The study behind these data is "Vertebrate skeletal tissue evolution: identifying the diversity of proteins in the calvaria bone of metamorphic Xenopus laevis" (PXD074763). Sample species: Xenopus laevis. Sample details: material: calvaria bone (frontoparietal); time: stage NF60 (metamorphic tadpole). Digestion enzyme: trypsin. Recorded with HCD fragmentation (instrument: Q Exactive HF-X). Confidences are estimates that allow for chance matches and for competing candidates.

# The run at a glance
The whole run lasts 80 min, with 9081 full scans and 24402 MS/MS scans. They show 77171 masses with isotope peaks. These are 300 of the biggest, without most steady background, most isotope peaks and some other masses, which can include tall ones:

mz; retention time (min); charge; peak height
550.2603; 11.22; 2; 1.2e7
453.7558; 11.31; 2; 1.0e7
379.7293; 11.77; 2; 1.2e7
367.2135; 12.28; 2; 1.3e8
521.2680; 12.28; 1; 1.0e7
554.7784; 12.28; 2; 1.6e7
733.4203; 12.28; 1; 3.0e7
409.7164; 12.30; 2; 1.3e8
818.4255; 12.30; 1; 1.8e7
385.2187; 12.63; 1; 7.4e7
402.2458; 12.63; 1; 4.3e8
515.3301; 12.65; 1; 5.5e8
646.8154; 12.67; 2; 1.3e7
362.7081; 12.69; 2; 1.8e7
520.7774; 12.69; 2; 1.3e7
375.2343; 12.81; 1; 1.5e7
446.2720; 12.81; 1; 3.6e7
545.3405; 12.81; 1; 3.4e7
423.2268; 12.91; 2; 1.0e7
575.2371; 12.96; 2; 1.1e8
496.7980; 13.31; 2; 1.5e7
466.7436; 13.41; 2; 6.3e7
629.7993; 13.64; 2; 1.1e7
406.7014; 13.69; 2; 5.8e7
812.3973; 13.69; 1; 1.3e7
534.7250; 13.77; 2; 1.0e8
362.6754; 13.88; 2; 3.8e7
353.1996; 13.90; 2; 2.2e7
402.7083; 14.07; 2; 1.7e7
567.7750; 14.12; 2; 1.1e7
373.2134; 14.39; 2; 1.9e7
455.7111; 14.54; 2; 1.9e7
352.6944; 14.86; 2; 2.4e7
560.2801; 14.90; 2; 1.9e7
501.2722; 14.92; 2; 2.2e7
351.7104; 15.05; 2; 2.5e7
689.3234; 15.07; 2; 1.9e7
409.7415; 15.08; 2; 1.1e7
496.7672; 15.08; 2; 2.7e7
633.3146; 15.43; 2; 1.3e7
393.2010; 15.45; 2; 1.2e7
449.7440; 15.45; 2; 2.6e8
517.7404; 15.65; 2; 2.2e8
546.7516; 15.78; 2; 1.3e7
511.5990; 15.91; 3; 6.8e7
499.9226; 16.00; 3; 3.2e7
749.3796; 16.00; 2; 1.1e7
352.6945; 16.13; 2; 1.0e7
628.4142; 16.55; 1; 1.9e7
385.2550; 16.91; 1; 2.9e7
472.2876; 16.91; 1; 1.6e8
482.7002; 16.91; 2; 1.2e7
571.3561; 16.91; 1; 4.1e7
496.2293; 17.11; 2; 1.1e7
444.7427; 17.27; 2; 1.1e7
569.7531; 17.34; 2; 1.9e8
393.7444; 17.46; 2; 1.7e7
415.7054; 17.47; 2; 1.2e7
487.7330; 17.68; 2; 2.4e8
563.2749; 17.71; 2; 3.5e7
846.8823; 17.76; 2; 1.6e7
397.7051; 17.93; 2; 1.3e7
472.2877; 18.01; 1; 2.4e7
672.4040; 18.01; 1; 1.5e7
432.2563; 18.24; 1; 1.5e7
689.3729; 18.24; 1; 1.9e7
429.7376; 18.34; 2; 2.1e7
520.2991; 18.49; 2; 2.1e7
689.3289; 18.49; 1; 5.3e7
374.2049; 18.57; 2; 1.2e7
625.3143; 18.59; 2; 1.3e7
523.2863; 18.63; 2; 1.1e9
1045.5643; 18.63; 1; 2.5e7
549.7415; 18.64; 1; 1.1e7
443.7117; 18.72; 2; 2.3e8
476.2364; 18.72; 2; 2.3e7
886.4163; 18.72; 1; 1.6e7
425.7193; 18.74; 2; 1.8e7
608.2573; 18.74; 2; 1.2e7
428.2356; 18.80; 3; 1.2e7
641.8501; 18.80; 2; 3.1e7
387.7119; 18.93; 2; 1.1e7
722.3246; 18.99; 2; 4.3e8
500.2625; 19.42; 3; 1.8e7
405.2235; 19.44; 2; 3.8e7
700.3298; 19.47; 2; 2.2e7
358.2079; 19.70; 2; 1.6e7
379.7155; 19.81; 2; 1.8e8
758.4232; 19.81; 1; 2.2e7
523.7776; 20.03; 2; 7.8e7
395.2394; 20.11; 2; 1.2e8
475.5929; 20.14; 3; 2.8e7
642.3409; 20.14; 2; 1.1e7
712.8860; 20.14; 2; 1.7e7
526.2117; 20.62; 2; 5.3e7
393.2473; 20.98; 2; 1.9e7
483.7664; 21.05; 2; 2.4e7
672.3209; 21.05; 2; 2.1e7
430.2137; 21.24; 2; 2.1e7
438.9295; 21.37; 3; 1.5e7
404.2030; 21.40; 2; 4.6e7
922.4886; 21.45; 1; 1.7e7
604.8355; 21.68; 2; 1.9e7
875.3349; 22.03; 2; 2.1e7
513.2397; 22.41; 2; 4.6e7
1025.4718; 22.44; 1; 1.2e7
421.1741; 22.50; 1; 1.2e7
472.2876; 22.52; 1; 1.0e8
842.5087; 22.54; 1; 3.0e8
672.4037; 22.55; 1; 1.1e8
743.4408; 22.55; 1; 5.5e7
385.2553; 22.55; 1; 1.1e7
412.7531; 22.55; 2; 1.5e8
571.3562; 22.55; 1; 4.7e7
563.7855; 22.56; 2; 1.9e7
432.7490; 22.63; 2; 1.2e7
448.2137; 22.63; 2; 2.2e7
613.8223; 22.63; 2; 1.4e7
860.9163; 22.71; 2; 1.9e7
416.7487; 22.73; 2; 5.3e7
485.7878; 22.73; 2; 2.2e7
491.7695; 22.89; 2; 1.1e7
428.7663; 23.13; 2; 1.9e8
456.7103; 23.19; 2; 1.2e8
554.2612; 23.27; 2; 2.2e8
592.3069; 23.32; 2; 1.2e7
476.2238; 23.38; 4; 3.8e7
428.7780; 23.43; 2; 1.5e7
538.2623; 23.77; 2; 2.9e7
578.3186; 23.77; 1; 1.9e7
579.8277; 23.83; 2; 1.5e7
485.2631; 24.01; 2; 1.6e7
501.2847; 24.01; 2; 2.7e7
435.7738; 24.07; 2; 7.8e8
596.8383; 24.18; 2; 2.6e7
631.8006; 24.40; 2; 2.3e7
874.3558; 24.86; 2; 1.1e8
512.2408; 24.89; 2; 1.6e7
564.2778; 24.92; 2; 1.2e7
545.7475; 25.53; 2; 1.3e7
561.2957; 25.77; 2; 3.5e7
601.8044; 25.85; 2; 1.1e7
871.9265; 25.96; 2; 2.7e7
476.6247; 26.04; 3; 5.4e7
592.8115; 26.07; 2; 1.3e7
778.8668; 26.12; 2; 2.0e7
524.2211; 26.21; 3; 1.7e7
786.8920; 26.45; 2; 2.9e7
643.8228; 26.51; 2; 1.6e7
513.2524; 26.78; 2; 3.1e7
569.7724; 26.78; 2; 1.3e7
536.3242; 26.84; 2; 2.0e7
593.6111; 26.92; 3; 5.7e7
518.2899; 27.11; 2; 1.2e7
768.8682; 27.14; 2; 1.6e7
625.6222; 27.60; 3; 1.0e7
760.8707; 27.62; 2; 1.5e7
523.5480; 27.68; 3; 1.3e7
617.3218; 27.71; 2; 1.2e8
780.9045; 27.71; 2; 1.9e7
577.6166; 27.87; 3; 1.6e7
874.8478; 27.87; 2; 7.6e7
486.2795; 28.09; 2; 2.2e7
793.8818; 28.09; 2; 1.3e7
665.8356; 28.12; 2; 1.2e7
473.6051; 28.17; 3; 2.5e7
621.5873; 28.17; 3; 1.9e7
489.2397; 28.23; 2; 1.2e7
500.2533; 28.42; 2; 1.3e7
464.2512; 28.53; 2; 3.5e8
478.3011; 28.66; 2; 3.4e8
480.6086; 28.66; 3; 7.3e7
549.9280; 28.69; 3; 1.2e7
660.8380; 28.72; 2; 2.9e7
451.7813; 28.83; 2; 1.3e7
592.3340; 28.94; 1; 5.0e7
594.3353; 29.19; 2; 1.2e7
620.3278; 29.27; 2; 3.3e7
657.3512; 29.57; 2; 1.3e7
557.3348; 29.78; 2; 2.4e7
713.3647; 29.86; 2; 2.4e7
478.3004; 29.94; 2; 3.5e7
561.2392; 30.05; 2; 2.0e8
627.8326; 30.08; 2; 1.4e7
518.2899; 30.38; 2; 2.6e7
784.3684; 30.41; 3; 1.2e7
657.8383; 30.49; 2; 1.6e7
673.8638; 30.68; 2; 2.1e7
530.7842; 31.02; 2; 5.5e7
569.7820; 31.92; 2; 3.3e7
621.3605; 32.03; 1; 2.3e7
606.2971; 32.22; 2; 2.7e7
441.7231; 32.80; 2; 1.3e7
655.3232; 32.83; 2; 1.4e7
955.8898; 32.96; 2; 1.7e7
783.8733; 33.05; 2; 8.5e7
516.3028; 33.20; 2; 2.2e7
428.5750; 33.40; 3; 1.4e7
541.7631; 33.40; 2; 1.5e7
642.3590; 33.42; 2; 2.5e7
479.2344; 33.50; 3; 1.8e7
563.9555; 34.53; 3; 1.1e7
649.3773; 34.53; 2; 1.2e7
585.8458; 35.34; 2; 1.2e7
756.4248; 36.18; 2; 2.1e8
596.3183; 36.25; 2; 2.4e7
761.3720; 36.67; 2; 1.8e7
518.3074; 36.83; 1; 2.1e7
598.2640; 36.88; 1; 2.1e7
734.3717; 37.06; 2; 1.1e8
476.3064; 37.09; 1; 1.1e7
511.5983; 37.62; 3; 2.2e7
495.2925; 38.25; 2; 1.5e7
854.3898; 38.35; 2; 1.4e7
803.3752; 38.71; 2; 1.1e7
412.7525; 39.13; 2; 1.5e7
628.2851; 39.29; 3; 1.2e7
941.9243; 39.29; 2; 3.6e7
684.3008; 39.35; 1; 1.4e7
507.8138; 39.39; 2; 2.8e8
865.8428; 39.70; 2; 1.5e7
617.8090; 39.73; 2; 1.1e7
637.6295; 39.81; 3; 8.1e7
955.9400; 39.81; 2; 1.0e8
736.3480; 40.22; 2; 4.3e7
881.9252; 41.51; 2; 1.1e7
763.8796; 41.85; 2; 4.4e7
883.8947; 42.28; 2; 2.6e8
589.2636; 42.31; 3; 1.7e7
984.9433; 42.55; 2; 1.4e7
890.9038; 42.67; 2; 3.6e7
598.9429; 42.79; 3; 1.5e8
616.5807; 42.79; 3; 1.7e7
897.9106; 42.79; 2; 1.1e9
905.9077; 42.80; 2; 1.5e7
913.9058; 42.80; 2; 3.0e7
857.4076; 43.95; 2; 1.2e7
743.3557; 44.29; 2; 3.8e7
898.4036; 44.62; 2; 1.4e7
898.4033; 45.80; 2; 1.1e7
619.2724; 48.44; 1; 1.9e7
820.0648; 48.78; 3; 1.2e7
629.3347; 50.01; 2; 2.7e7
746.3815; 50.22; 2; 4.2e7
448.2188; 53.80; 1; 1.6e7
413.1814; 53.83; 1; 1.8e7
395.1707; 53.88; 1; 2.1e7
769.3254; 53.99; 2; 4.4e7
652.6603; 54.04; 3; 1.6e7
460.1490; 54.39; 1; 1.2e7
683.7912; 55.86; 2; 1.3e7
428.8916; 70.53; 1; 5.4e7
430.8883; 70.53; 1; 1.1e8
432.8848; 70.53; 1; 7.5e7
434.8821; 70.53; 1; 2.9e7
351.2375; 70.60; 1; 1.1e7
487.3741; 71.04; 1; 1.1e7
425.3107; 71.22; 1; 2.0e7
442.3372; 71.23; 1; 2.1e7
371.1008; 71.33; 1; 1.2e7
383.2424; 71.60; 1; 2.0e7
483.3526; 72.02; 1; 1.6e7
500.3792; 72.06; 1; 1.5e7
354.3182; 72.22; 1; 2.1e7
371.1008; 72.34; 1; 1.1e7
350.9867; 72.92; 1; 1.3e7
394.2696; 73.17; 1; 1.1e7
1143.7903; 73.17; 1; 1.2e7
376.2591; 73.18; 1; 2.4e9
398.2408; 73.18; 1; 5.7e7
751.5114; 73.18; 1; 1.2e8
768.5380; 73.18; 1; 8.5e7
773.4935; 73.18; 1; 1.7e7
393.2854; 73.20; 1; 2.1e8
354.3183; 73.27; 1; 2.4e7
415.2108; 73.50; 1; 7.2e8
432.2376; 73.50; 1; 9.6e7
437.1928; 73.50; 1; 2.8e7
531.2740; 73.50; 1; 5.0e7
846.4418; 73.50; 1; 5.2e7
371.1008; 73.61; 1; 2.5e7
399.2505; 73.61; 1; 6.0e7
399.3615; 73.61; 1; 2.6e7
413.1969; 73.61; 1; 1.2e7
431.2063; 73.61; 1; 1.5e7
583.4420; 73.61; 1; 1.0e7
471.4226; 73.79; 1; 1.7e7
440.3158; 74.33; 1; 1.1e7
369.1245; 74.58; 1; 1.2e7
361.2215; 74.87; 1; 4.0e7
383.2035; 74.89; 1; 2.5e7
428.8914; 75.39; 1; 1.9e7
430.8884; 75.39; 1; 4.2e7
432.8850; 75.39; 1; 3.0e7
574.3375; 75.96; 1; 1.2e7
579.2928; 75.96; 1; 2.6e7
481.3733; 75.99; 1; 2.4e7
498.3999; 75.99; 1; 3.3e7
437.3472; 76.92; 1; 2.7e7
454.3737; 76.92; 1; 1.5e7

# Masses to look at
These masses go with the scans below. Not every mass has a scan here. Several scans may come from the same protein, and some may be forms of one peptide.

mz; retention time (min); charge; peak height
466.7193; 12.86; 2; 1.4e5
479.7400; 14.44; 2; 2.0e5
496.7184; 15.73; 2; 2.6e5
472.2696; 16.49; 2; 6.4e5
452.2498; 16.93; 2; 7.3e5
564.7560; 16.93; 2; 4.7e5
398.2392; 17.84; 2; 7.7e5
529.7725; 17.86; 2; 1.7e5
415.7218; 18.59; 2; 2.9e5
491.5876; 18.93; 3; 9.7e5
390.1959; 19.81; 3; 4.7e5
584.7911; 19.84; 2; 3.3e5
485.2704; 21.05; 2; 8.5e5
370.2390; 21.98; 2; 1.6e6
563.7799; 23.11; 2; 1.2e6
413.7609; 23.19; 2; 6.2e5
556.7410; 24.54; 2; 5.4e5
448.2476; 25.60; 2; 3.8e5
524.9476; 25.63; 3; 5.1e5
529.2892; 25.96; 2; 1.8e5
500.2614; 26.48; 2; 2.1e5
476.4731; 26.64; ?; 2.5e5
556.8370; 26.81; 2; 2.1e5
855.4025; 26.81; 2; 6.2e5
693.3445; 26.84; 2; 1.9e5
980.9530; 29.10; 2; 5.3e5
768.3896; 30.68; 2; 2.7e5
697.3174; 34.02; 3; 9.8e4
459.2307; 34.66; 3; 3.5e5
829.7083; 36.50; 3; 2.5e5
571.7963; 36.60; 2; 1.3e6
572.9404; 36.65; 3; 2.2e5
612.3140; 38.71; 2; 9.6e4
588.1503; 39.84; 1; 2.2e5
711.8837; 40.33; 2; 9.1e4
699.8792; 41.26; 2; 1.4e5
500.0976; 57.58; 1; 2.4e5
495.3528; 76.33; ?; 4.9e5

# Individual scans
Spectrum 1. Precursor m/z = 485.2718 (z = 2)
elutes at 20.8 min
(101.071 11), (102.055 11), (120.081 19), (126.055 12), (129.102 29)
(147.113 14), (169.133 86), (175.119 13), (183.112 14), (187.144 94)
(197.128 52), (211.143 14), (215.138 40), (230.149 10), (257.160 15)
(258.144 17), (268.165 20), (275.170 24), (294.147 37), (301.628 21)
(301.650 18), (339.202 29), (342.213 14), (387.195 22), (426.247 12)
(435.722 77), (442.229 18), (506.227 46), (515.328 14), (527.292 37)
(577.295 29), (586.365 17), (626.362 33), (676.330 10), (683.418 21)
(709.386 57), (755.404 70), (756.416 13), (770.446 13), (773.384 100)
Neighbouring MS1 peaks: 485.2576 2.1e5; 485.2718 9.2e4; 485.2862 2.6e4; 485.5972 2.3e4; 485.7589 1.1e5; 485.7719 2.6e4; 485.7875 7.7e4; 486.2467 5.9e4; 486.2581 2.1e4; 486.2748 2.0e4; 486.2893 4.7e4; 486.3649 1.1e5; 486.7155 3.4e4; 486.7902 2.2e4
Peptide call: TLEVTGPPR (95%)
Peaks accounted for:
102.055 → E immonium
175.119 → y1+
187.144 → a2+
197.128 → b2-H2O+
215.138 → b2+
258.144 → int VTG
426.247 → y4+
527.292 → y5+
626.362 → y6+
755.404 → y7+

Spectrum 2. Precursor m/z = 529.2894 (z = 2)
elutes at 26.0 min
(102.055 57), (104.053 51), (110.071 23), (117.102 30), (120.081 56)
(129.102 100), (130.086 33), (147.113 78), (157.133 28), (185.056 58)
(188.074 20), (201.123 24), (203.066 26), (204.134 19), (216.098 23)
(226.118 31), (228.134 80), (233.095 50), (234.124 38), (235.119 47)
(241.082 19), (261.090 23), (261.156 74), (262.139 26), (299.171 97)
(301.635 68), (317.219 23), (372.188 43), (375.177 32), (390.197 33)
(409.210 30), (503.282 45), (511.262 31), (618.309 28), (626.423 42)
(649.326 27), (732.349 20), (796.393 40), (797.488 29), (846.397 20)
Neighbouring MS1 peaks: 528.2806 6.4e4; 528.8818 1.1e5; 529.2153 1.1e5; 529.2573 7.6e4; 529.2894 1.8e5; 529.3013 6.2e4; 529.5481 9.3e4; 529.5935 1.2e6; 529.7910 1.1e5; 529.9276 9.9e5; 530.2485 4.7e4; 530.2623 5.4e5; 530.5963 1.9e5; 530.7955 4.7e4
Peptide call: MEGNPVILGK (99%)
Peaks accounted for:
102.055 → E immonium
104.053 → M immonium
129.102 → y1-H2O+
130.086 → y1-NH3+
147.113 → y1+
204.134 → y2+
233.095 → a2+
261.090 → b2+
317.219 → y3+
626.423 → y6+
797.488 → y8+

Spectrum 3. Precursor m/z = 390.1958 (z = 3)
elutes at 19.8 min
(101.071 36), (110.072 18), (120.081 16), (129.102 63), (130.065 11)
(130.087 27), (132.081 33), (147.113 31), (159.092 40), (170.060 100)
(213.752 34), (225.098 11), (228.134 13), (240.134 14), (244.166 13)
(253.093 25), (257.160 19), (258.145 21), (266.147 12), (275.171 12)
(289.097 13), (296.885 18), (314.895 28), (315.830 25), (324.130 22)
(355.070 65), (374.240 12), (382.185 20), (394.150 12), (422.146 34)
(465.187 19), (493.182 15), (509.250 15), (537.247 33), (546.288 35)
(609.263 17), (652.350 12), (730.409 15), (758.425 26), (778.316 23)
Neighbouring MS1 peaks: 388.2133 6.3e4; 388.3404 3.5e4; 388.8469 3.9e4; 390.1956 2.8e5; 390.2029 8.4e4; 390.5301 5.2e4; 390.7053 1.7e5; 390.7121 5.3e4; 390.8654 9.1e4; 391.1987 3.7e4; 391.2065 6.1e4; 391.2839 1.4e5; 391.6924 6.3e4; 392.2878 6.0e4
Peptide call: WDHALGDVQK (99%)
Peaks accounted for:
101.071 → Q immonium
110.072 → H immonium
129.102 → y1-H2O+
130.087 → y1-NH3+
147.113 → y1+
159.092 → W immonium
257.160 → y2-H2O+
258.145 → y2-NH3+
275.171 → y2+
324.130 → int DHA
374.240 → y3+
546.288 → y5+
730.409 → y7+

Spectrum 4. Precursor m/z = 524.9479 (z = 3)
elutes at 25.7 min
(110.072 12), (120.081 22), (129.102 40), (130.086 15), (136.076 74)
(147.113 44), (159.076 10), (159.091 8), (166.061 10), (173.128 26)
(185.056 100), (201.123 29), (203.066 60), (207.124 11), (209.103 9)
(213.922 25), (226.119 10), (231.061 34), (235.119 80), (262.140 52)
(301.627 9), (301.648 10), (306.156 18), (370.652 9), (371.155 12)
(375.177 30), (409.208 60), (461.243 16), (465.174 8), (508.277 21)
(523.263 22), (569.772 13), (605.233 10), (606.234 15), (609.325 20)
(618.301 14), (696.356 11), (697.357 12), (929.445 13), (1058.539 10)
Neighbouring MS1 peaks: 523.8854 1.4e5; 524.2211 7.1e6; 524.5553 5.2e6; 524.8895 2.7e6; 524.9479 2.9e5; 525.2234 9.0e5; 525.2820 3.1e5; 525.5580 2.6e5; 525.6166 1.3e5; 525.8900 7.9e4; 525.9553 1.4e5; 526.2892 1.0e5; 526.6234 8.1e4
Peptide call: VTWKPAPGNVANYR (60%)
Peaks accounted for:
136.076 → Y immonium
159.091 → W immonium
173.128 → a2+
201.123 → b2+
226.119 → int APG
262.140 → y4++
523.263 → y4+
609.325 → b12-H2O++
1058.539 → y10+

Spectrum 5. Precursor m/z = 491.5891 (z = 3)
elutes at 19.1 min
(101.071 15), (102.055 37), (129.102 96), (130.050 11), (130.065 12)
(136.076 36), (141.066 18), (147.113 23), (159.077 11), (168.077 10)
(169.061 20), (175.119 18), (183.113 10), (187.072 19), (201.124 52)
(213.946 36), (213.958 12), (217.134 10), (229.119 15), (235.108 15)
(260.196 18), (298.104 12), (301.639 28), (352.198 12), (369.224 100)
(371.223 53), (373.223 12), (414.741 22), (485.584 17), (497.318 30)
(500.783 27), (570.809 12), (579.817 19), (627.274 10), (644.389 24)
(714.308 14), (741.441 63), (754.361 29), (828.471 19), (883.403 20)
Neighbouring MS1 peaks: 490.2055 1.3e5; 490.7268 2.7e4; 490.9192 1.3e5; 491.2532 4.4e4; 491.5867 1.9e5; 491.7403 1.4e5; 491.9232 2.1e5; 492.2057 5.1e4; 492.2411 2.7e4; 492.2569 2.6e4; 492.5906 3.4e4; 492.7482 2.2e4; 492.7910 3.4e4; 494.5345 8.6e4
Peptide call: QGEGTTASPFKPPR (99%)
Peaks accounted for:
101.071 → a1+
102.055 → E immonium
141.066 → int GT-H2O
159.077 → int GT
168.077 → b2-H2O+
169.061 → b2-NH3+
175.119 → y1+
187.072 → int GE
298.104 → b3-NH3+
352.198 → y3-NH3+
369.224 → y3+
371.223 → y6++
373.223 → int PFK
414.741 → y7++
485.584 → p-H2O+++
497.318 → y4+
500.783 → y9++
570.809 → y11-H2O++
579.817 → y11++
627.274 → b7-H2O+
644.389 → y5+
714.308 → b8-H2O+
741.441 → y6+
828.471 → y7+

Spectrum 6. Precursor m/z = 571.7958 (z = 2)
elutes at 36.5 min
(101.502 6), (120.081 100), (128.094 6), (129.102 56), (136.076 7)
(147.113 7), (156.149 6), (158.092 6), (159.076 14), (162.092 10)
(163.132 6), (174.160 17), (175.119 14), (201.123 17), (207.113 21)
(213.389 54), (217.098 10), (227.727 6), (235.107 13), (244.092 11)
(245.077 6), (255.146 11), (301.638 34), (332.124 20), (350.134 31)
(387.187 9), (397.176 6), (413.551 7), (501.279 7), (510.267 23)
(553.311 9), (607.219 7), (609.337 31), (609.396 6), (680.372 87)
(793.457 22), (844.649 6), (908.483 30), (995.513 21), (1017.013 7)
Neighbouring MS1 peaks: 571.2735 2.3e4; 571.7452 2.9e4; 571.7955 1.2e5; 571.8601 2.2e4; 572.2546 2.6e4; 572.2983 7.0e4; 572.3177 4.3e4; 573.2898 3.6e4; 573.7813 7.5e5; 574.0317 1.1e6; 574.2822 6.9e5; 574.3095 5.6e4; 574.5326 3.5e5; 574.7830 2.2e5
Peptide call: FSDIAVTSFR (99%)
Peaks accounted for:
120.081 → F immonium
158.092 → y1-NH3+
175.119 → y1+
201.123 → int VT
207.113 → a2+
217.098 → b2-H2O+
235.107 → b2+
332.124 → b3-H2O+
350.134 → b3+
387.187 → int SDIA
510.267 → y4+
609.337 → y5+
680.372 → y6+
793.457 → y7+
908.483 → y8+
995.513 → y9+

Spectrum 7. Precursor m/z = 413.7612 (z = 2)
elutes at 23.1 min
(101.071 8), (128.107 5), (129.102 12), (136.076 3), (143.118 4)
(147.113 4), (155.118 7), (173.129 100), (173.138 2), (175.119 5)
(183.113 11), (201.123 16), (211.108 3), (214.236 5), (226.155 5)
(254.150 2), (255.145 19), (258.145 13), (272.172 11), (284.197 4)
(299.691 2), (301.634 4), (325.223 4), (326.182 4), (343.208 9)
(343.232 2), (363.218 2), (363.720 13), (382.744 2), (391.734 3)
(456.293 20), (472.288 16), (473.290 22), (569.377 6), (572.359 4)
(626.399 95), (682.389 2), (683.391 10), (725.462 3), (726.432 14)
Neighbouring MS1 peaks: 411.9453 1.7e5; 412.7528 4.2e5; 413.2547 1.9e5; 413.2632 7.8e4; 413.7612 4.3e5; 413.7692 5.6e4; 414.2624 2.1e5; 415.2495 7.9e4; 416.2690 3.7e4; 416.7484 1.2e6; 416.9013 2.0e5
Peptide call: TVGLIAPR (99%)
Peaks accounted for:
173.129 → a2+
175.119 → y1+
183.113 → b2-H2O+
201.123 → b2+
255.145 → y2-NH3+
258.145 → b3+
272.172 → y2+
284.197 → int GLI
326.182 → y3-NH3+
343.208 → y3+
456.293 → y4+
569.377 → y5+
626.399 → y6+
725.462 → y7+

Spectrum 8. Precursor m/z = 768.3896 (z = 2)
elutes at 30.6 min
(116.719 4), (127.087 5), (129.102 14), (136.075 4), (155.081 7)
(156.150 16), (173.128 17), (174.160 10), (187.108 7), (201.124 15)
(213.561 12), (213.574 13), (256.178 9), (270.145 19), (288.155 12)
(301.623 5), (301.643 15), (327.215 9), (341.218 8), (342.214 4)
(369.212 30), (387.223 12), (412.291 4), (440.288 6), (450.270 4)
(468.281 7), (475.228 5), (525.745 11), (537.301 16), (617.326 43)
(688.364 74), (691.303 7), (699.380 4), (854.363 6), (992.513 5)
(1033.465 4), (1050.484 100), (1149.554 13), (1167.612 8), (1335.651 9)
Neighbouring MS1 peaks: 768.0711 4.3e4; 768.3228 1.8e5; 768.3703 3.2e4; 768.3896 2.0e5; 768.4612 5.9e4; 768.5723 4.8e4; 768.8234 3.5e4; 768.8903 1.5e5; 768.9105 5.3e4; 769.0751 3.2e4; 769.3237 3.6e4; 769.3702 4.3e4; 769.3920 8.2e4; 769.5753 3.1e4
Peptide call: TVSVVPVYSEGEGGR (99%)
Peaks accounted for:
136.075 → Y immonium
173.128 → a2+
187.108 → int VS
201.124 → b2+
270.145 → b3-H2O+
288.155 → b3+
369.212 → b4-H2O+
387.223 → b4+
468.281 → b5-H2O+
475.228 → y5+
525.745 → y10++
691.303 → y7+
854.363 → y8+
1033.465 → y10-NH3+
1050.484 → y10+
1149.554 → y11+
1335.651 → y13+

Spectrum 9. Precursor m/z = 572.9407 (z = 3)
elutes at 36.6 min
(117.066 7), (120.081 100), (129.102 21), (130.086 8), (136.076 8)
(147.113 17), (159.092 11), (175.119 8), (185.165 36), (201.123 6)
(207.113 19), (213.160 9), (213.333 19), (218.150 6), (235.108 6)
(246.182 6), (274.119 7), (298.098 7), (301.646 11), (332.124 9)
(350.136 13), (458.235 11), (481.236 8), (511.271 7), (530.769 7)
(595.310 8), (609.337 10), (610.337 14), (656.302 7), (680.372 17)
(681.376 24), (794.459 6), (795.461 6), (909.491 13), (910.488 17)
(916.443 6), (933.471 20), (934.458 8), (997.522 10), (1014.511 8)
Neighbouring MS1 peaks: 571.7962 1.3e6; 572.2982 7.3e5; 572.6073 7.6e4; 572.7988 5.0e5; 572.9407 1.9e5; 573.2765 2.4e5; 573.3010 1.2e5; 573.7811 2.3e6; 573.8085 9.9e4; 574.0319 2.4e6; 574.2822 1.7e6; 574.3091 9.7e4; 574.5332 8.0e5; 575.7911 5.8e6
Peptide call: GSFIC[Carbamidomethyl]HC[Carbamidomethyl]QLGYFVK via the M+1 peak (90%)
Peaks accounted for:
117.066 → a2+
120.081 → F immonium
129.102 → y1-H2O+
130.086 → y1-NH3+
136.076 → Y immonium
147.113 → y1+
246.182 → y2+
274.119 → b3-H2O+
656.302 → y10++
1014.511 → y8+

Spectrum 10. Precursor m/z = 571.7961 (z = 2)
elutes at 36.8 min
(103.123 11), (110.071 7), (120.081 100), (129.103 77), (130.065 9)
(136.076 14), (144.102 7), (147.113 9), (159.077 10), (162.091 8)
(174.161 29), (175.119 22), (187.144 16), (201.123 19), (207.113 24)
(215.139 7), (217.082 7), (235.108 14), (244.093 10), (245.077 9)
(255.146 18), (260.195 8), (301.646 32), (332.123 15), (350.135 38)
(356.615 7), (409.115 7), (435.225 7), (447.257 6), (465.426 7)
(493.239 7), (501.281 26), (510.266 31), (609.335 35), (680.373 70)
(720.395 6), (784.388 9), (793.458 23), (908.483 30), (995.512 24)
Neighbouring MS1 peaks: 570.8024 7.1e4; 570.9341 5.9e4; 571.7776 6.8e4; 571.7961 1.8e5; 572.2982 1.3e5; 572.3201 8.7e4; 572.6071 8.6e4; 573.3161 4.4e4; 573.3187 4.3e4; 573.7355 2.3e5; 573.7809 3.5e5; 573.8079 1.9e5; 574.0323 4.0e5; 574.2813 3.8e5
Same precursor as scan 6 and at about the same time. Recurring here: that scan's b3+, y1+, y4+, y5+, y6+, y7+, y8+ and y9+.
Peptide call: FSDIAVTSFR (99%)
Peaks accounted for:
120.081 → F immonium
175.119 → y1+
201.123 → int VT
207.113 → a2+
235.108 → b2+
332.123 → b3-H2O+
350.135 → b3+
435.225 → int VTSF
493.239 → y4-NH3+
510.266 → y4+
609.335 → y5+
680.373 → y6+
793.458 → y7+
908.483 → y8+
995.512 → y9+

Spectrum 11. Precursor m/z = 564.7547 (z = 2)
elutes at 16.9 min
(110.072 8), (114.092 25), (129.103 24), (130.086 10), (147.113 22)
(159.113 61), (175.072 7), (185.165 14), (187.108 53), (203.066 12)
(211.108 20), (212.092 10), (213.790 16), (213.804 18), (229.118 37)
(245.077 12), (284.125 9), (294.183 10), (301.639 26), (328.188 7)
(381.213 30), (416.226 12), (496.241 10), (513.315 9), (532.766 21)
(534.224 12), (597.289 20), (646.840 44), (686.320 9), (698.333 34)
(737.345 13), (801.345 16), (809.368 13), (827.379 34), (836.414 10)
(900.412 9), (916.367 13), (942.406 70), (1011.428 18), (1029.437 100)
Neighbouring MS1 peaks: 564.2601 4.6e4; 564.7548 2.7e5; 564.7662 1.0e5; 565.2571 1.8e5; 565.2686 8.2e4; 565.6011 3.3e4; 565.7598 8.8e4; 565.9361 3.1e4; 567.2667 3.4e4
Peptide call: VSDETTDSFK (99%)
Peaks accounted for:
129.103 → y1-H2O+
130.086 → y1-NH3+
147.113 → y1+
159.113 → a2+
175.072 → int SD-CO
187.108 → b2+
203.066 → int SD
245.077 → int DE
284.125 → b3-H2O+
294.183 → y2+
381.213 → y3+
496.241 → y4+
597.289 → y5+
698.333 → y6+
809.368 → y7-H2O+
827.379 → y7+
942.406 → y8+
1011.428 → y9-H2O+
1029.437 → y9+

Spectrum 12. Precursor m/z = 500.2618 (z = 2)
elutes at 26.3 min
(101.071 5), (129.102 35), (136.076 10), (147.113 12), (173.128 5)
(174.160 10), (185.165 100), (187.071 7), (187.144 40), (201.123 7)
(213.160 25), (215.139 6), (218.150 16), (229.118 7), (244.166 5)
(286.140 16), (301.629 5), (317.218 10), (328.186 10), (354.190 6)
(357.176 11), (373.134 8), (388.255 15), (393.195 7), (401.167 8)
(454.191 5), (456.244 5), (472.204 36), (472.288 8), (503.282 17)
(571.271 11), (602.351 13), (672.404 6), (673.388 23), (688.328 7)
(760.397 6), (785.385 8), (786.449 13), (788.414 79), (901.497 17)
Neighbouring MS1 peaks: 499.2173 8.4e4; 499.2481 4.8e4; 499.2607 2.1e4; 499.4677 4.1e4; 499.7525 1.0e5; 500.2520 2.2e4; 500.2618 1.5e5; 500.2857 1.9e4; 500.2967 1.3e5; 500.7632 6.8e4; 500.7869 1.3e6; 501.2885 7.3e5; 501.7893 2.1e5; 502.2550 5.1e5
Peptide call: TLPSGSYFK (90%)
Peaks accounted for:
129.102 → y1-H2O+
136.076 → Y immonium
147.113 → y1+
187.144 → a2+
215.139 → b2+
393.195 → y7++
456.244 → b5+
688.328 → y6+
785.385 → y7+

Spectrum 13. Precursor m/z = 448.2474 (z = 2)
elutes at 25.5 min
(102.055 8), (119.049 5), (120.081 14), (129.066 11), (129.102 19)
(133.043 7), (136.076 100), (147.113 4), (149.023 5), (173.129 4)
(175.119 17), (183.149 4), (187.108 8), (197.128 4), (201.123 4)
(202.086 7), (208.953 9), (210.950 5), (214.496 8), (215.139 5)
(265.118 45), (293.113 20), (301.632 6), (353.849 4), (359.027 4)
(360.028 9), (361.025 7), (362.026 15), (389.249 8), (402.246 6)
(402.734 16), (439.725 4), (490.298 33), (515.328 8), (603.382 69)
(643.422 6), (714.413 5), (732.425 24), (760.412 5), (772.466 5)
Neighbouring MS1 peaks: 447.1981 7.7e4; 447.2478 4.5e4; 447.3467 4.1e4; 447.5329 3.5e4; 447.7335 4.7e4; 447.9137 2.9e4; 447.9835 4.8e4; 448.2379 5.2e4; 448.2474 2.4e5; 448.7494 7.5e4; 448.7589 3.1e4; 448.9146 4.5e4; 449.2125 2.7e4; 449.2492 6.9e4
Peptide call: YEITTLR (90%)
Peaks accounted for:
102.055 → E immonium
136.076 → Y immonium
175.119 → y1+
197.128 → int IT-H2O
215.139 → int IT
265.118 → a2+
293.113 → b2+
389.249 → y3+
490.298 → y4+
603.382 → y5+
714.413 → y6-H2O+
732.425 → y6+

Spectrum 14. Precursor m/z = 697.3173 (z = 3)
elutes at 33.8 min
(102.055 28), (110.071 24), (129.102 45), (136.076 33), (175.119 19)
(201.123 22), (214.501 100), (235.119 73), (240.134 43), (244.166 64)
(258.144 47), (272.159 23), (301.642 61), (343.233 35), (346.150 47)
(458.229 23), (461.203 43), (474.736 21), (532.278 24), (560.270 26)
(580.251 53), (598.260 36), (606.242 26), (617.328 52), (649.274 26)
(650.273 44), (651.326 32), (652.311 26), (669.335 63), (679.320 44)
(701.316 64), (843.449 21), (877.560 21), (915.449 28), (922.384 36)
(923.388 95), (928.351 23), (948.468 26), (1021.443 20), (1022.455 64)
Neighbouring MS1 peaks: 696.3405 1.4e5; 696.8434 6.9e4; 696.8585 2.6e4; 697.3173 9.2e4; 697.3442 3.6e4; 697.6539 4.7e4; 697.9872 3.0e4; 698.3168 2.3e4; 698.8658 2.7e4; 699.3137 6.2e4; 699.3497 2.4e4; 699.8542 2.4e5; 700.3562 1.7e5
Peptide call: not identified

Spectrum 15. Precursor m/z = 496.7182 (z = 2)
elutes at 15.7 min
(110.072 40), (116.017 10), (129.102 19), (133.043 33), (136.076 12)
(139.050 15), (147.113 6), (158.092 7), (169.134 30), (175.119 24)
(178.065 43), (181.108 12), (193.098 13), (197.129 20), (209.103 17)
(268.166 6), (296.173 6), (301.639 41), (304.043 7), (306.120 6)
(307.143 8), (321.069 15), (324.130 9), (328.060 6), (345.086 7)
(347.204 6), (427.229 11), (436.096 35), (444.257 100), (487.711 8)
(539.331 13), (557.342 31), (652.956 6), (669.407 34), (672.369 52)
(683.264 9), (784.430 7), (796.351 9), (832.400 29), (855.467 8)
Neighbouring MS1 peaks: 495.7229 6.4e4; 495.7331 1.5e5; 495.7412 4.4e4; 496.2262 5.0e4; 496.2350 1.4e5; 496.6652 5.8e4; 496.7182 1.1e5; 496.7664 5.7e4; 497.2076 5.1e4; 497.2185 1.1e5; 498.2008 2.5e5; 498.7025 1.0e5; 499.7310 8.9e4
Peptide call: C[Carbamidomethyl]C[Carbamidomethyl]DIPATR (98%)
Peaks accounted for:
133.043 → a1+
158.092 → y1-NH3+
175.119 → y1+
321.069 → b2+
347.204 → y3+
427.229 → y4-NH3+
436.096 → b3+
444.257 → y4+
487.711 → p-H2O++
539.331 → y5-H2O+
557.342 → y5+
672.369 → y6+
832.400 → y7+

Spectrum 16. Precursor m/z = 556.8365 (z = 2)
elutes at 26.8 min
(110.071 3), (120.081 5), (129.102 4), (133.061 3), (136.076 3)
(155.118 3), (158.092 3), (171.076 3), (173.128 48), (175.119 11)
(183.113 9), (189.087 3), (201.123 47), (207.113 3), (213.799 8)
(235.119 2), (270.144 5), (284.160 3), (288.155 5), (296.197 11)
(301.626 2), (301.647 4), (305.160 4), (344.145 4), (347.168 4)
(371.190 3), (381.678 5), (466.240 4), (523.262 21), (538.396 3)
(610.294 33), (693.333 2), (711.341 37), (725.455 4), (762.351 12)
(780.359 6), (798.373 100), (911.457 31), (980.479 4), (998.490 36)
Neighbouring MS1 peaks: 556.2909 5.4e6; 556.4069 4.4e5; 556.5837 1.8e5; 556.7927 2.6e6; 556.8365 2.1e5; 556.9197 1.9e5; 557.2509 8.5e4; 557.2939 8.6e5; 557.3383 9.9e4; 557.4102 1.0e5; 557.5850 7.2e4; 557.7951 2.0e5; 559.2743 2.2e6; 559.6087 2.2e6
Peptide call: unassigned

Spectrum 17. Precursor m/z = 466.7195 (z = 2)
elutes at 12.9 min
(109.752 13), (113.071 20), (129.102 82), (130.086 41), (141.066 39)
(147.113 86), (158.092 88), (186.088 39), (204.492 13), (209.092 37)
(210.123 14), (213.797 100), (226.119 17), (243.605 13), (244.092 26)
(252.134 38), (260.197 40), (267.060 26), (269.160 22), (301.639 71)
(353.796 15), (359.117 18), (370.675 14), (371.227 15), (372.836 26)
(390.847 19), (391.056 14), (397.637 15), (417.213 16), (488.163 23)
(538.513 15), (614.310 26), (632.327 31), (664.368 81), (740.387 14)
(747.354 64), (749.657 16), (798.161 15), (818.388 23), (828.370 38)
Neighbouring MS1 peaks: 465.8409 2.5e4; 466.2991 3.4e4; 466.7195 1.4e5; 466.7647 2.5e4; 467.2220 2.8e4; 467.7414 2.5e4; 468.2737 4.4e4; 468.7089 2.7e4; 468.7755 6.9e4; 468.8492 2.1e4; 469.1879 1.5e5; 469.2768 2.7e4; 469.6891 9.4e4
Peptide call: NADENELK (99%)
Peaks accounted for:
129.102 → y1-H2O+
130.086 → y1-NH3+
147.113 → y1+
158.092 → a2+
186.088 → b2+
260.197 → y2+
371.227 → y3-H2O+
488.163 → int DENE
614.310 → y5-H2O+
632.327 → y5+
747.354 → y6+
818.388 → y7+

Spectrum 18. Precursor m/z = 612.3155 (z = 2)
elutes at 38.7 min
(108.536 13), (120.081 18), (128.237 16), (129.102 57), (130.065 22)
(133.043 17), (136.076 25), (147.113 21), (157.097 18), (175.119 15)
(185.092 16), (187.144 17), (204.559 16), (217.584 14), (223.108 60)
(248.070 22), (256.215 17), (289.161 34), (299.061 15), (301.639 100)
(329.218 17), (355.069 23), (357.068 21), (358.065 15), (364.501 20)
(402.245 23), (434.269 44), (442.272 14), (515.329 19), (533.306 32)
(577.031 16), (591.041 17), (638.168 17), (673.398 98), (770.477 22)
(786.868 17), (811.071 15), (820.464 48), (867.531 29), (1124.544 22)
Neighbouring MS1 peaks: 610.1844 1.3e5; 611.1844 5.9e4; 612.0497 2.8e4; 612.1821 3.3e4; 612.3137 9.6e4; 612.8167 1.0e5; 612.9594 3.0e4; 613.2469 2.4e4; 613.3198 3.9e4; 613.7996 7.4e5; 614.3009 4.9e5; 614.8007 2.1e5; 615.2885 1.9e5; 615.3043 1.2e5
Peptide call: VGSC[Carbamidomethyl]FSALIGGR (95%)
Peaks accounted for:
120.081 → F immonium
129.102 → a2+
133.043 → C(cam) immonium
157.097 → b2+
175.119 → y1+
289.161 → y3+
402.245 → y4+
515.329 → y5+
673.398 → y7+
820.464 → y8+
1124.544 → y11+

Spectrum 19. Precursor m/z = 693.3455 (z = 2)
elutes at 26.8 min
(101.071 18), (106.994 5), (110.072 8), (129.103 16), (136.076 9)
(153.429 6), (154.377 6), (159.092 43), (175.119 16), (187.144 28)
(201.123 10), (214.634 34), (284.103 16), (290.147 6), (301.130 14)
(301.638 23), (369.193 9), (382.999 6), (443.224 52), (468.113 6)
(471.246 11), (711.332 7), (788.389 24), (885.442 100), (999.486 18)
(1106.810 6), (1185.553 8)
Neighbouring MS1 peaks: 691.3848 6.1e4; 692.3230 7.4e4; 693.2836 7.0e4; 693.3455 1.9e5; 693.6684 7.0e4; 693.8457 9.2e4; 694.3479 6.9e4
Peptide call: VTWNPPSQSVDR (99%)
Peaks accounted for:
101.071 → Q immonium
159.092 → W immonium
175.119 → y1+
201.123 → b2+
290.147 → y2+
301.130 → int WN
369.193 → b3-H2O+
443.224 → y8++
788.389 → y7+
885.442 → y8+
999.486 → y9+

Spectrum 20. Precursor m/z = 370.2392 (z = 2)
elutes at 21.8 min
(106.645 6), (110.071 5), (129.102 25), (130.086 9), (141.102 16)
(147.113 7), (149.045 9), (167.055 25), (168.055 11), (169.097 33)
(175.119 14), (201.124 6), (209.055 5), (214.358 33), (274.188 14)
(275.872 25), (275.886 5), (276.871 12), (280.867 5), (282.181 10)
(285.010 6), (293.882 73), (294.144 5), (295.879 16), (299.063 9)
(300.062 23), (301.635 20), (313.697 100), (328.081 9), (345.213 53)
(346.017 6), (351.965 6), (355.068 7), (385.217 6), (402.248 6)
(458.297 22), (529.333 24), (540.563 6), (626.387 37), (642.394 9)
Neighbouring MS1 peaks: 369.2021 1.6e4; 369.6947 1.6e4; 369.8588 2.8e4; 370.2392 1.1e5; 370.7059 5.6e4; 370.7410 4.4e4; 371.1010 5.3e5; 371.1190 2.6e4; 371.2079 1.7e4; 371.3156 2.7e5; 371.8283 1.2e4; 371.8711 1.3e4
Peptide call: IPALPTK (99%)
Peaks accounted for:
129.102 → y1-H2O+
130.086 → y1-NH3+
147.113 → y1+
282.181 → b3+
313.697 → y6++
345.213 → y3+
458.297 → y4+
529.333 → y5+
626.387 → y6+

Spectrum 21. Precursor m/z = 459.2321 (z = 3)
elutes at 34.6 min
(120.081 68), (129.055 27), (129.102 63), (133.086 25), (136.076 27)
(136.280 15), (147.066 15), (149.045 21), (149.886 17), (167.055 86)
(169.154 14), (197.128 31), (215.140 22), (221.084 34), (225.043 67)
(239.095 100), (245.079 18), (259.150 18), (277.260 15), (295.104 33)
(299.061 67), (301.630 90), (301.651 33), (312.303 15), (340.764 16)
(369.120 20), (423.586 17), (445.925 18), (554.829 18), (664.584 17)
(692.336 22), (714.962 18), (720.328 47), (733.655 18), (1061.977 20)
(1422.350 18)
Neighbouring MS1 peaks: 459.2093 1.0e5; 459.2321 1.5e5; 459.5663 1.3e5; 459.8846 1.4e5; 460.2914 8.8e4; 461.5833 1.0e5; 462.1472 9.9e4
Peptide call: unassigned

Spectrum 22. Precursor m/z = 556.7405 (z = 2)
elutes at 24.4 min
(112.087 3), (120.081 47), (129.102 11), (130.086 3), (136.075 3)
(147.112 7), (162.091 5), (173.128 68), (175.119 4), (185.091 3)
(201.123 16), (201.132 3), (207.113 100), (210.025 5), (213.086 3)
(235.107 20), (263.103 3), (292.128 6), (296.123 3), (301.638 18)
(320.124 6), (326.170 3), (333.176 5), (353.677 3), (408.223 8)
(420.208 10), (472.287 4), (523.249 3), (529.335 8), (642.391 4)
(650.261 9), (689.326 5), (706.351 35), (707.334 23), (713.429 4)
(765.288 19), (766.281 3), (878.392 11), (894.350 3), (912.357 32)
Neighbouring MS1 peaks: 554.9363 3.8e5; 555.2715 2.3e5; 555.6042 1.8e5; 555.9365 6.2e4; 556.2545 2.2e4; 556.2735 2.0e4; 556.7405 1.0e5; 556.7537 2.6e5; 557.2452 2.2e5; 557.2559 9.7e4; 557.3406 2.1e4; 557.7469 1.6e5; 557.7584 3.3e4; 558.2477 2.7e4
Peptide call: SLFDDDSGEK (95%)
Peaks accounted for:
120.081 → F immonium
129.102 → y1-H2O+
130.086 → y1-NH3+
147.112 → y1+
173.128 → a2+
201.123 → b2+
235.107 → int FD-CO
263.103 → int FD
333.176 → y3+
420.208 → y4+
650.261 → y6+
765.288 → y7+
894.350 → y8-H2O+
912.357 → y8+

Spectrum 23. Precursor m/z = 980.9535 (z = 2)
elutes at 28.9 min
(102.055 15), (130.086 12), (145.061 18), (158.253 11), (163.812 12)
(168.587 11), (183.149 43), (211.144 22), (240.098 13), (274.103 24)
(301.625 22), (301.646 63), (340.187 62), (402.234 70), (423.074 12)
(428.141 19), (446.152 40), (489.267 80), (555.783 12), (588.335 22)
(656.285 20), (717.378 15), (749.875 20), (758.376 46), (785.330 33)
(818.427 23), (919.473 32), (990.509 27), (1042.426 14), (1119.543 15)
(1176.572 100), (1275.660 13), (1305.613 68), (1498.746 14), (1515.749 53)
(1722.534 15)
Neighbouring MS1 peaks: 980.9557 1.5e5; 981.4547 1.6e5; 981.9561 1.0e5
Peptide call: SGEGDPLEGEATTEVSPSAK (99%)
Peaks accounted for:
102.055 → E immonium
130.086 → y1-NH3+
145.061 → b2+
183.149 → int PL-CO
211.144 → int PL
274.103 → b3+
340.187 → int PLE
402.234 → y4+
428.141 → b5-H2O+
446.152 → b5+
489.267 → y5+
588.335 → y6+
656.285 → b7+
717.378 → y7+
758.376 → y15++
785.330 → b8+
818.427 → y8+
919.473 → y9+
990.509 → y10+
1042.426 → b11+
1119.543 → y11+
1176.572 → y12+
1305.613 → y13+
1515.749 → y15+

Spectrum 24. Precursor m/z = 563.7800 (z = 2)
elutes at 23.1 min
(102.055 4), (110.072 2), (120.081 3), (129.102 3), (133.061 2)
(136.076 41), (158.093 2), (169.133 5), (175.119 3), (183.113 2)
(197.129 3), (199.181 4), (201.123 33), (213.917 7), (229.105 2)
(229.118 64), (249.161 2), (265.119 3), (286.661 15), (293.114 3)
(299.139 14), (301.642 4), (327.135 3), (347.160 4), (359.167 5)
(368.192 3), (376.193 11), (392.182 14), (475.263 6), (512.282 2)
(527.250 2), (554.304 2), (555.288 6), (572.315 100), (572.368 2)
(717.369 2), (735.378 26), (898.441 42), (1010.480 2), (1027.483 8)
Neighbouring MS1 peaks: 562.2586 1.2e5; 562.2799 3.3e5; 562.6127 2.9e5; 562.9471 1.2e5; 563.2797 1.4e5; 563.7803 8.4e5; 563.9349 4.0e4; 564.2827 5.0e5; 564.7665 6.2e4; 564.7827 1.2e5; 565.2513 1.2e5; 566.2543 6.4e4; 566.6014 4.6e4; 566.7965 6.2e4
Peptide call: VEYYPVSGGR (99%)
Peaks accounted for:
102.055 → E immonium
136.076 → Y immonium
158.093 → y1-NH3+
169.133 → int PV-CO
175.119 → y1+
197.129 → int PV
201.123 → a2+
229.118 → b2+
265.119 → int EY-CO
286.661 → y6++
293.114 → int EY
299.139 → int YY-CO
327.135 → int YY
359.167 → y4-NH3+
368.192 → y7++
376.193 → y4+
392.182 → b3+
475.263 → y5+
554.304 → y6-H2O+
555.288 → y6-NH3+
572.315 → y6+
717.369 → y7-H2O+
735.378 → y7+
898.441 → y8+
1027.483 → y9+

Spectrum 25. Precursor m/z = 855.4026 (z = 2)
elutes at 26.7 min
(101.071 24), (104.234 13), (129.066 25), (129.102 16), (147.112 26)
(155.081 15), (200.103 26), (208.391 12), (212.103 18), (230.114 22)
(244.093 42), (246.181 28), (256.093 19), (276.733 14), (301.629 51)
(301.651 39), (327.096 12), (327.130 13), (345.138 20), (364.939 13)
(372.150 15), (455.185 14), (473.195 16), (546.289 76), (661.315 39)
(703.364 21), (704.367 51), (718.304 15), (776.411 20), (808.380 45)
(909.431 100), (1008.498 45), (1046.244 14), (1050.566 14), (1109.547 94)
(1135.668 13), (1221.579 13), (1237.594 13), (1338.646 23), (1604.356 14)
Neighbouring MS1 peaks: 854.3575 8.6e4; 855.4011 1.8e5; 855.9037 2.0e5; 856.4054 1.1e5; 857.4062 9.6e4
Peptide call: GAAGDTQTVTFDGNEVK (99%)
Peaks accounted for:
101.071 → a2+
129.066 → b2+
129.102 → y1-H2O+
147.112 → y1+
200.103 → b3+
212.103 → int TQ-H2O
230.114 → int TQ
244.093 → int NE
246.181 → y2+
327.130 → int DTQ-H2O
345.138 → int DTQ
372.150 → b5+
455.185 → b6-H2O+
473.195 → b6+
546.289 → y5+
661.315 → y6+
808.380 → y7+
909.431 → y8+
1008.498 → y9+
1109.547 → y10+
1237.594 → y11+
1338.646 → y12+

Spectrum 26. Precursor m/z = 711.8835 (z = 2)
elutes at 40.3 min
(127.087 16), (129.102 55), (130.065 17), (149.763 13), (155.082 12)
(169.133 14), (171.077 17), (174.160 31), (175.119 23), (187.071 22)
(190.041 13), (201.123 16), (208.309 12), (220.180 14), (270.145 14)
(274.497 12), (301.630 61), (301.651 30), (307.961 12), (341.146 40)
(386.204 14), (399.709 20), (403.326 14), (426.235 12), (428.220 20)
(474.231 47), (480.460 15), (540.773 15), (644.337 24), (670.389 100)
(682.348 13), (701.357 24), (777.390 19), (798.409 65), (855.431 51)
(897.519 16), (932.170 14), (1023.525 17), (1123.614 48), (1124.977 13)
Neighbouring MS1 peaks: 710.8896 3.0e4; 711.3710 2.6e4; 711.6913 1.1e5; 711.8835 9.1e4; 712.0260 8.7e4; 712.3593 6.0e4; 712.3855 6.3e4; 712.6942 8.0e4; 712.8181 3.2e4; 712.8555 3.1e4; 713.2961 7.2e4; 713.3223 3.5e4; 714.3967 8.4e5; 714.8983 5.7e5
Peptide call: not identified

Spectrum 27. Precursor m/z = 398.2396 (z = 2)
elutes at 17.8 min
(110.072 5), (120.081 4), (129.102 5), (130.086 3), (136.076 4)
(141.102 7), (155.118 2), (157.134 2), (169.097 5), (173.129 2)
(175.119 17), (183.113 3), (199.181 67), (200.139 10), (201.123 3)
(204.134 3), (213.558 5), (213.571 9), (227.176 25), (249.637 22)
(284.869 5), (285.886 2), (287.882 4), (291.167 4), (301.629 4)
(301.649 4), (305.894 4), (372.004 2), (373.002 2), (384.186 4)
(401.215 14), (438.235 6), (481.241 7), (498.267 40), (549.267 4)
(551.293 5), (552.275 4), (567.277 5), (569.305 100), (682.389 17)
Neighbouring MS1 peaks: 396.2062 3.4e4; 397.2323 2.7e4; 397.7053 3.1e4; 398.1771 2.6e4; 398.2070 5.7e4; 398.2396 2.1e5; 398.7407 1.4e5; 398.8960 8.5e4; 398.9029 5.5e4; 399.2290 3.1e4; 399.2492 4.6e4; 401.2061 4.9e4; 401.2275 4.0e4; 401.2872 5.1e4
Peptide call: IIAPPER (90%)
Peaks accounted for:
141.102 → int AP-CO
169.097 → int AP
175.119 → y1+
199.181 → a2+
227.176 → b2+
249.637 → y4++
384.186 → y3-NH3+
401.215 → y3+
481.241 → y4-NH3+
498.267 → y4+
551.293 → y5-H2O+
552.275 → y5-NH3+
569.305 → y5+
682.389 → y6+

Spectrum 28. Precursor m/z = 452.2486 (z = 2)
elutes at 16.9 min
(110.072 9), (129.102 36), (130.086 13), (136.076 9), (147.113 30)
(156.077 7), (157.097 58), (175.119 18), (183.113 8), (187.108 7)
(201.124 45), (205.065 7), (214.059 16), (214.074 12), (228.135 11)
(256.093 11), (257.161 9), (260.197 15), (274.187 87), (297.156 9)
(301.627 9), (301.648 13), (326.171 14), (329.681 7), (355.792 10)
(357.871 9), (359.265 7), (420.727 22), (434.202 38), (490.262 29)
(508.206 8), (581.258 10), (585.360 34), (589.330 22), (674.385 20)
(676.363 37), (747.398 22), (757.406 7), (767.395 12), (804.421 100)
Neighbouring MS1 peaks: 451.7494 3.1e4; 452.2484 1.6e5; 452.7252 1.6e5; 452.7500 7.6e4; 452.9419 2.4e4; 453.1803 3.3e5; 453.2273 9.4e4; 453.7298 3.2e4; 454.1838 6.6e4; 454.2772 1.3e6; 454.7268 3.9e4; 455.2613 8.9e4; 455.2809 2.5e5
Peptide call: VGASVTDVR (99%)
Peaks accounted for:
129.102 → a2+
157.097 → b2+
175.119 → y1+
183.113 → int VT-H2O
187.108 → int SV
201.124 → int VT
228.135 → b3+
257.161 → y2-NH3+
274.187 → y2+
297.156 → b4-H2O+
329.681 → y6-H2O++
490.262 → y4+
589.330 → y5+
676.363 → y6+
747.398 → y7+
804.421 → y8+

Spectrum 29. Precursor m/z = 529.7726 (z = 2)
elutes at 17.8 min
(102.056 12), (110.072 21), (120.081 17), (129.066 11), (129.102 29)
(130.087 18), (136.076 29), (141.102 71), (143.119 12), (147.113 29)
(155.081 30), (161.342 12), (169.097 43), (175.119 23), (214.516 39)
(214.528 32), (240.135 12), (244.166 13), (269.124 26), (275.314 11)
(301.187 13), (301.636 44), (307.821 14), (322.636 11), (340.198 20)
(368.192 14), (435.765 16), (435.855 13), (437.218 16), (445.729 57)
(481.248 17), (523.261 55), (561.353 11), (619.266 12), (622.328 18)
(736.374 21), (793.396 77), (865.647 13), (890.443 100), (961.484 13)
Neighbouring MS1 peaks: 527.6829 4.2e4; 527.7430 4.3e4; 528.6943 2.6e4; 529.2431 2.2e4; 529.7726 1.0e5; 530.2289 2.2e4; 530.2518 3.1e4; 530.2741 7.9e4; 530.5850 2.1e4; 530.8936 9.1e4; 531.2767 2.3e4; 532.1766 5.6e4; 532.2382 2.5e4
Peptide call: PAPGNVANYR (99%)
Peaks accounted for:
136.076 → Y immonium
141.102 → a2+
155.081 → int PG
169.097 → b2+
175.119 → y1+
269.124 → int PGN
368.192 → int PGNV
437.218 → b5+
445.729 → y8++
481.248 → y9++
523.261 → y4+
622.328 → y5+
736.374 → y6+
793.396 → y7+
890.443 → y8+
961.484 → y9+

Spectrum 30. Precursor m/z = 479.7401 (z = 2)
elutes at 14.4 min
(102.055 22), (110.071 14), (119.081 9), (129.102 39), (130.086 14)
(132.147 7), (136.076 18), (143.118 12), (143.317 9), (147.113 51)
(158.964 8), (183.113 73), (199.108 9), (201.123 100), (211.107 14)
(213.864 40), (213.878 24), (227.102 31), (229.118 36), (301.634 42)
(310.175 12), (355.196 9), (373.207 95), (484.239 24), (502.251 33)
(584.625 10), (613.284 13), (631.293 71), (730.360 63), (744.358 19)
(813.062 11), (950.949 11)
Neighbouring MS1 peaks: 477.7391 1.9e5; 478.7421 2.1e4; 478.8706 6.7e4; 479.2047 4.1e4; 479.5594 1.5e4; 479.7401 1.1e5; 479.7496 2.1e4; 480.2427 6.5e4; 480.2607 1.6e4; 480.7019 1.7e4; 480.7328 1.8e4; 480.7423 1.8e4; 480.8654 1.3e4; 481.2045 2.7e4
Peptide call: EVVEEPEK (98%)
Peaks accounted for:
102.055 → a1+
129.102 → y1-H2O+
130.086 → y1-NH3+
147.113 → y1+
199.108 → int EP-CO
201.123 → a2+
211.107 → b2-H2O+
227.102 → int EP
229.118 → b2+
310.175 → b3-H2O+
355.196 → y3-H2O+
373.207 → y3+
484.239 → y4-H2O+
502.251 → y4+
613.284 → y5-H2O+
631.293 → y5+
730.360 → y6+

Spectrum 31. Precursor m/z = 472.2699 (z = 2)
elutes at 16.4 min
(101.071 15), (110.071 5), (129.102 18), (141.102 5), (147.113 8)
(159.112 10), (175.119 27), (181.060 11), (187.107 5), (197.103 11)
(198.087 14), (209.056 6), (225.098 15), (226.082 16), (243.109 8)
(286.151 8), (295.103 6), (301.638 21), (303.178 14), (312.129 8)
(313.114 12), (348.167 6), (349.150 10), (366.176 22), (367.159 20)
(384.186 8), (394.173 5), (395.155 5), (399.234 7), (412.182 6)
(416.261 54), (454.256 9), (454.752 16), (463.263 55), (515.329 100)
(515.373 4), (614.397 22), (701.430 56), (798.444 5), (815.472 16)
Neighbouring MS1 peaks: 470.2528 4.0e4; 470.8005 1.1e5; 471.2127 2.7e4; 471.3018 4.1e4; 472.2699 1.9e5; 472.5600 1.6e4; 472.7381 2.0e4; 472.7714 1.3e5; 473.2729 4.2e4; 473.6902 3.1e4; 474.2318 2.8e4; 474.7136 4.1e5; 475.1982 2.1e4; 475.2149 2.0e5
Peptide call: QNSVVLQR (99%)
Peaks accounted for:
101.071 → a1+
159.112 → int SV-CO
175.119 → y1+
187.107 → int SV
225.098 → b2-H2O+
226.082 → b2-NH3+
243.109 → b2+
286.151 → y2-NH3+
303.178 → y2+
312.129 → b3-H2O+
313.114 → b3-NH3+
399.234 → y3-NH3+
412.182 → b4-NH3+
416.261 → y3+
463.263 → p-H2O++
515.329 → y4+
614.397 → y5+
701.430 → y6+
798.444 → y7-NH3+
815.472 → y7+

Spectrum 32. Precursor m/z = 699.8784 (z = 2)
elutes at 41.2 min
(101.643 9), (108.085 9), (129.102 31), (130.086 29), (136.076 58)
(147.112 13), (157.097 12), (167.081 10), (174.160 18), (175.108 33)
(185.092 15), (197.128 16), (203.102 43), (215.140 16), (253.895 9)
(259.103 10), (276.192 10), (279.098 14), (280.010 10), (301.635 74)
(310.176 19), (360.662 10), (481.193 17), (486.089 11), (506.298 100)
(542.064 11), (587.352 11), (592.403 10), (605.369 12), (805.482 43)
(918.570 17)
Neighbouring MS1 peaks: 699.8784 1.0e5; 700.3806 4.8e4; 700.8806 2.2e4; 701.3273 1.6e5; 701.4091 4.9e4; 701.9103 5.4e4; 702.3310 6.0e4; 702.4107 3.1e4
Peptide call: TTYDITVVPVYK (99%)
Peaks accounted for:
129.102 → y1-H2O+
130.086 → y1-NH3+
136.076 → Y immonium
147.112 → y1+
175.108 → a2+
185.092 → b2-H2O+
197.128 → int VP
203.102 → b2+
215.140 → int IT
279.098 → int YD
310.176 → y2+
481.193 → b4+
506.298 → y4+
605.369 → y5+
805.482 → y7+
918.570 → y8+

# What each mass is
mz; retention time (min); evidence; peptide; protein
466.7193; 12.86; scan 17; NADENELK; col12a1.S
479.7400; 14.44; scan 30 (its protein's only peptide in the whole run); EVVEEPEK; ptmap12.L (rests on one peptide)
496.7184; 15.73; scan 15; C[Carbamidomethyl]C[Carbamidomethyl]DIPATR; col12a1.S
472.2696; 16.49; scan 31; QNSVVLQR; col12a1.S
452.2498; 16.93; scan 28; VGASVTDVR; col12a1.S
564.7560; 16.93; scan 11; VSDETTDSFK; col12a1.S
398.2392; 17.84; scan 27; IIAPPER; actb (or a close relative)
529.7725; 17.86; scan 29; PAPGNVANYR; col12a1.S
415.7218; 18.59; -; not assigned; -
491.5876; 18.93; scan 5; QGEGTTASPFKPPR; col12a1.S
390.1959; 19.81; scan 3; WDHALGDVQK; col12a1.S
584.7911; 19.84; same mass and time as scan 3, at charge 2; WDHALGDVQK; col12a1.S
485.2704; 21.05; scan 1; TLEVTGPPR; col12a1.S
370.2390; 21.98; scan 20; IPALPTK; ogn.S
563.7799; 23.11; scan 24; VEYYPVSGGR; col12a1.S
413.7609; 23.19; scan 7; TVGLIAPR; col12a1.S
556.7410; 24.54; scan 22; SLFDDDSGEK; col12a1.S
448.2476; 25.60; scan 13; YEITTLR; tnnt3.S
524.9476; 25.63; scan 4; VTWKPAPGNVANYR (uncertain); col12a1.S, if the peptide is right
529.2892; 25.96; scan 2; MEGNPVILGK; ogn.S
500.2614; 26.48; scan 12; TLPSGSYFK; ogn.S
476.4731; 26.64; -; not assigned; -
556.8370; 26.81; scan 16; not assigned; -
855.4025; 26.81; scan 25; GAAGDTQTVTFDGNEVK; col12a1.S
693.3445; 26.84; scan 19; VTWNPPSQSVDR; a variant or close relative of col12a1.S
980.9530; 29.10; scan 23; SGEGDPLEGEATTEVSPSAK; col12a1.S
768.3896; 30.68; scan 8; TVSVVPVYSEGEGGR; col12a1.S
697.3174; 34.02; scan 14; not assigned; -
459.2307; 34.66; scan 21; not assigned; -
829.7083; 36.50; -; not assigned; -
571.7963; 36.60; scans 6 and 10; FSDIAVTSFR; col12a1.S
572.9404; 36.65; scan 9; GSFIC[Carbamidomethyl]HC[Carbamidomethyl]QLGYFVK via the M+1 peak; fbn3.L
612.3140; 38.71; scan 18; VGSC[Carbamidomethyl]FSALIGGR; fbn3.L
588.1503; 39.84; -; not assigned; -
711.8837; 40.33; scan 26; not assigned; -
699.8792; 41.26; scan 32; TTYDITVVPVYK; col12a1.S
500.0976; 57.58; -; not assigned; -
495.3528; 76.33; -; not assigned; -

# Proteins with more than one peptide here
- Scans 1, 3, 5, 6, 7, 8, 10, 11, 15, 17, 19, 22, 23, 24, 25, 28, 29, 31 and 32: 18 peptides of Collagen alpha-1(XII) chain (col12a1.S, A0A8J1KTG3) or of its close relatives. Scan 4 may belong here too.
- Scans 2, 12 and 20: 3 peptides of Mimecan (ogn.S, Q66KZ5). These scans cover residues 175-181, 265-274 and 284-292 of its 292 residues.
- Scans 9 and 18: 2 peptides of Fibrillin-2 (fbn3.L, A0A1L8HW58). These scans cover residues 336-347 and 1299-1312 of its 2864 residues.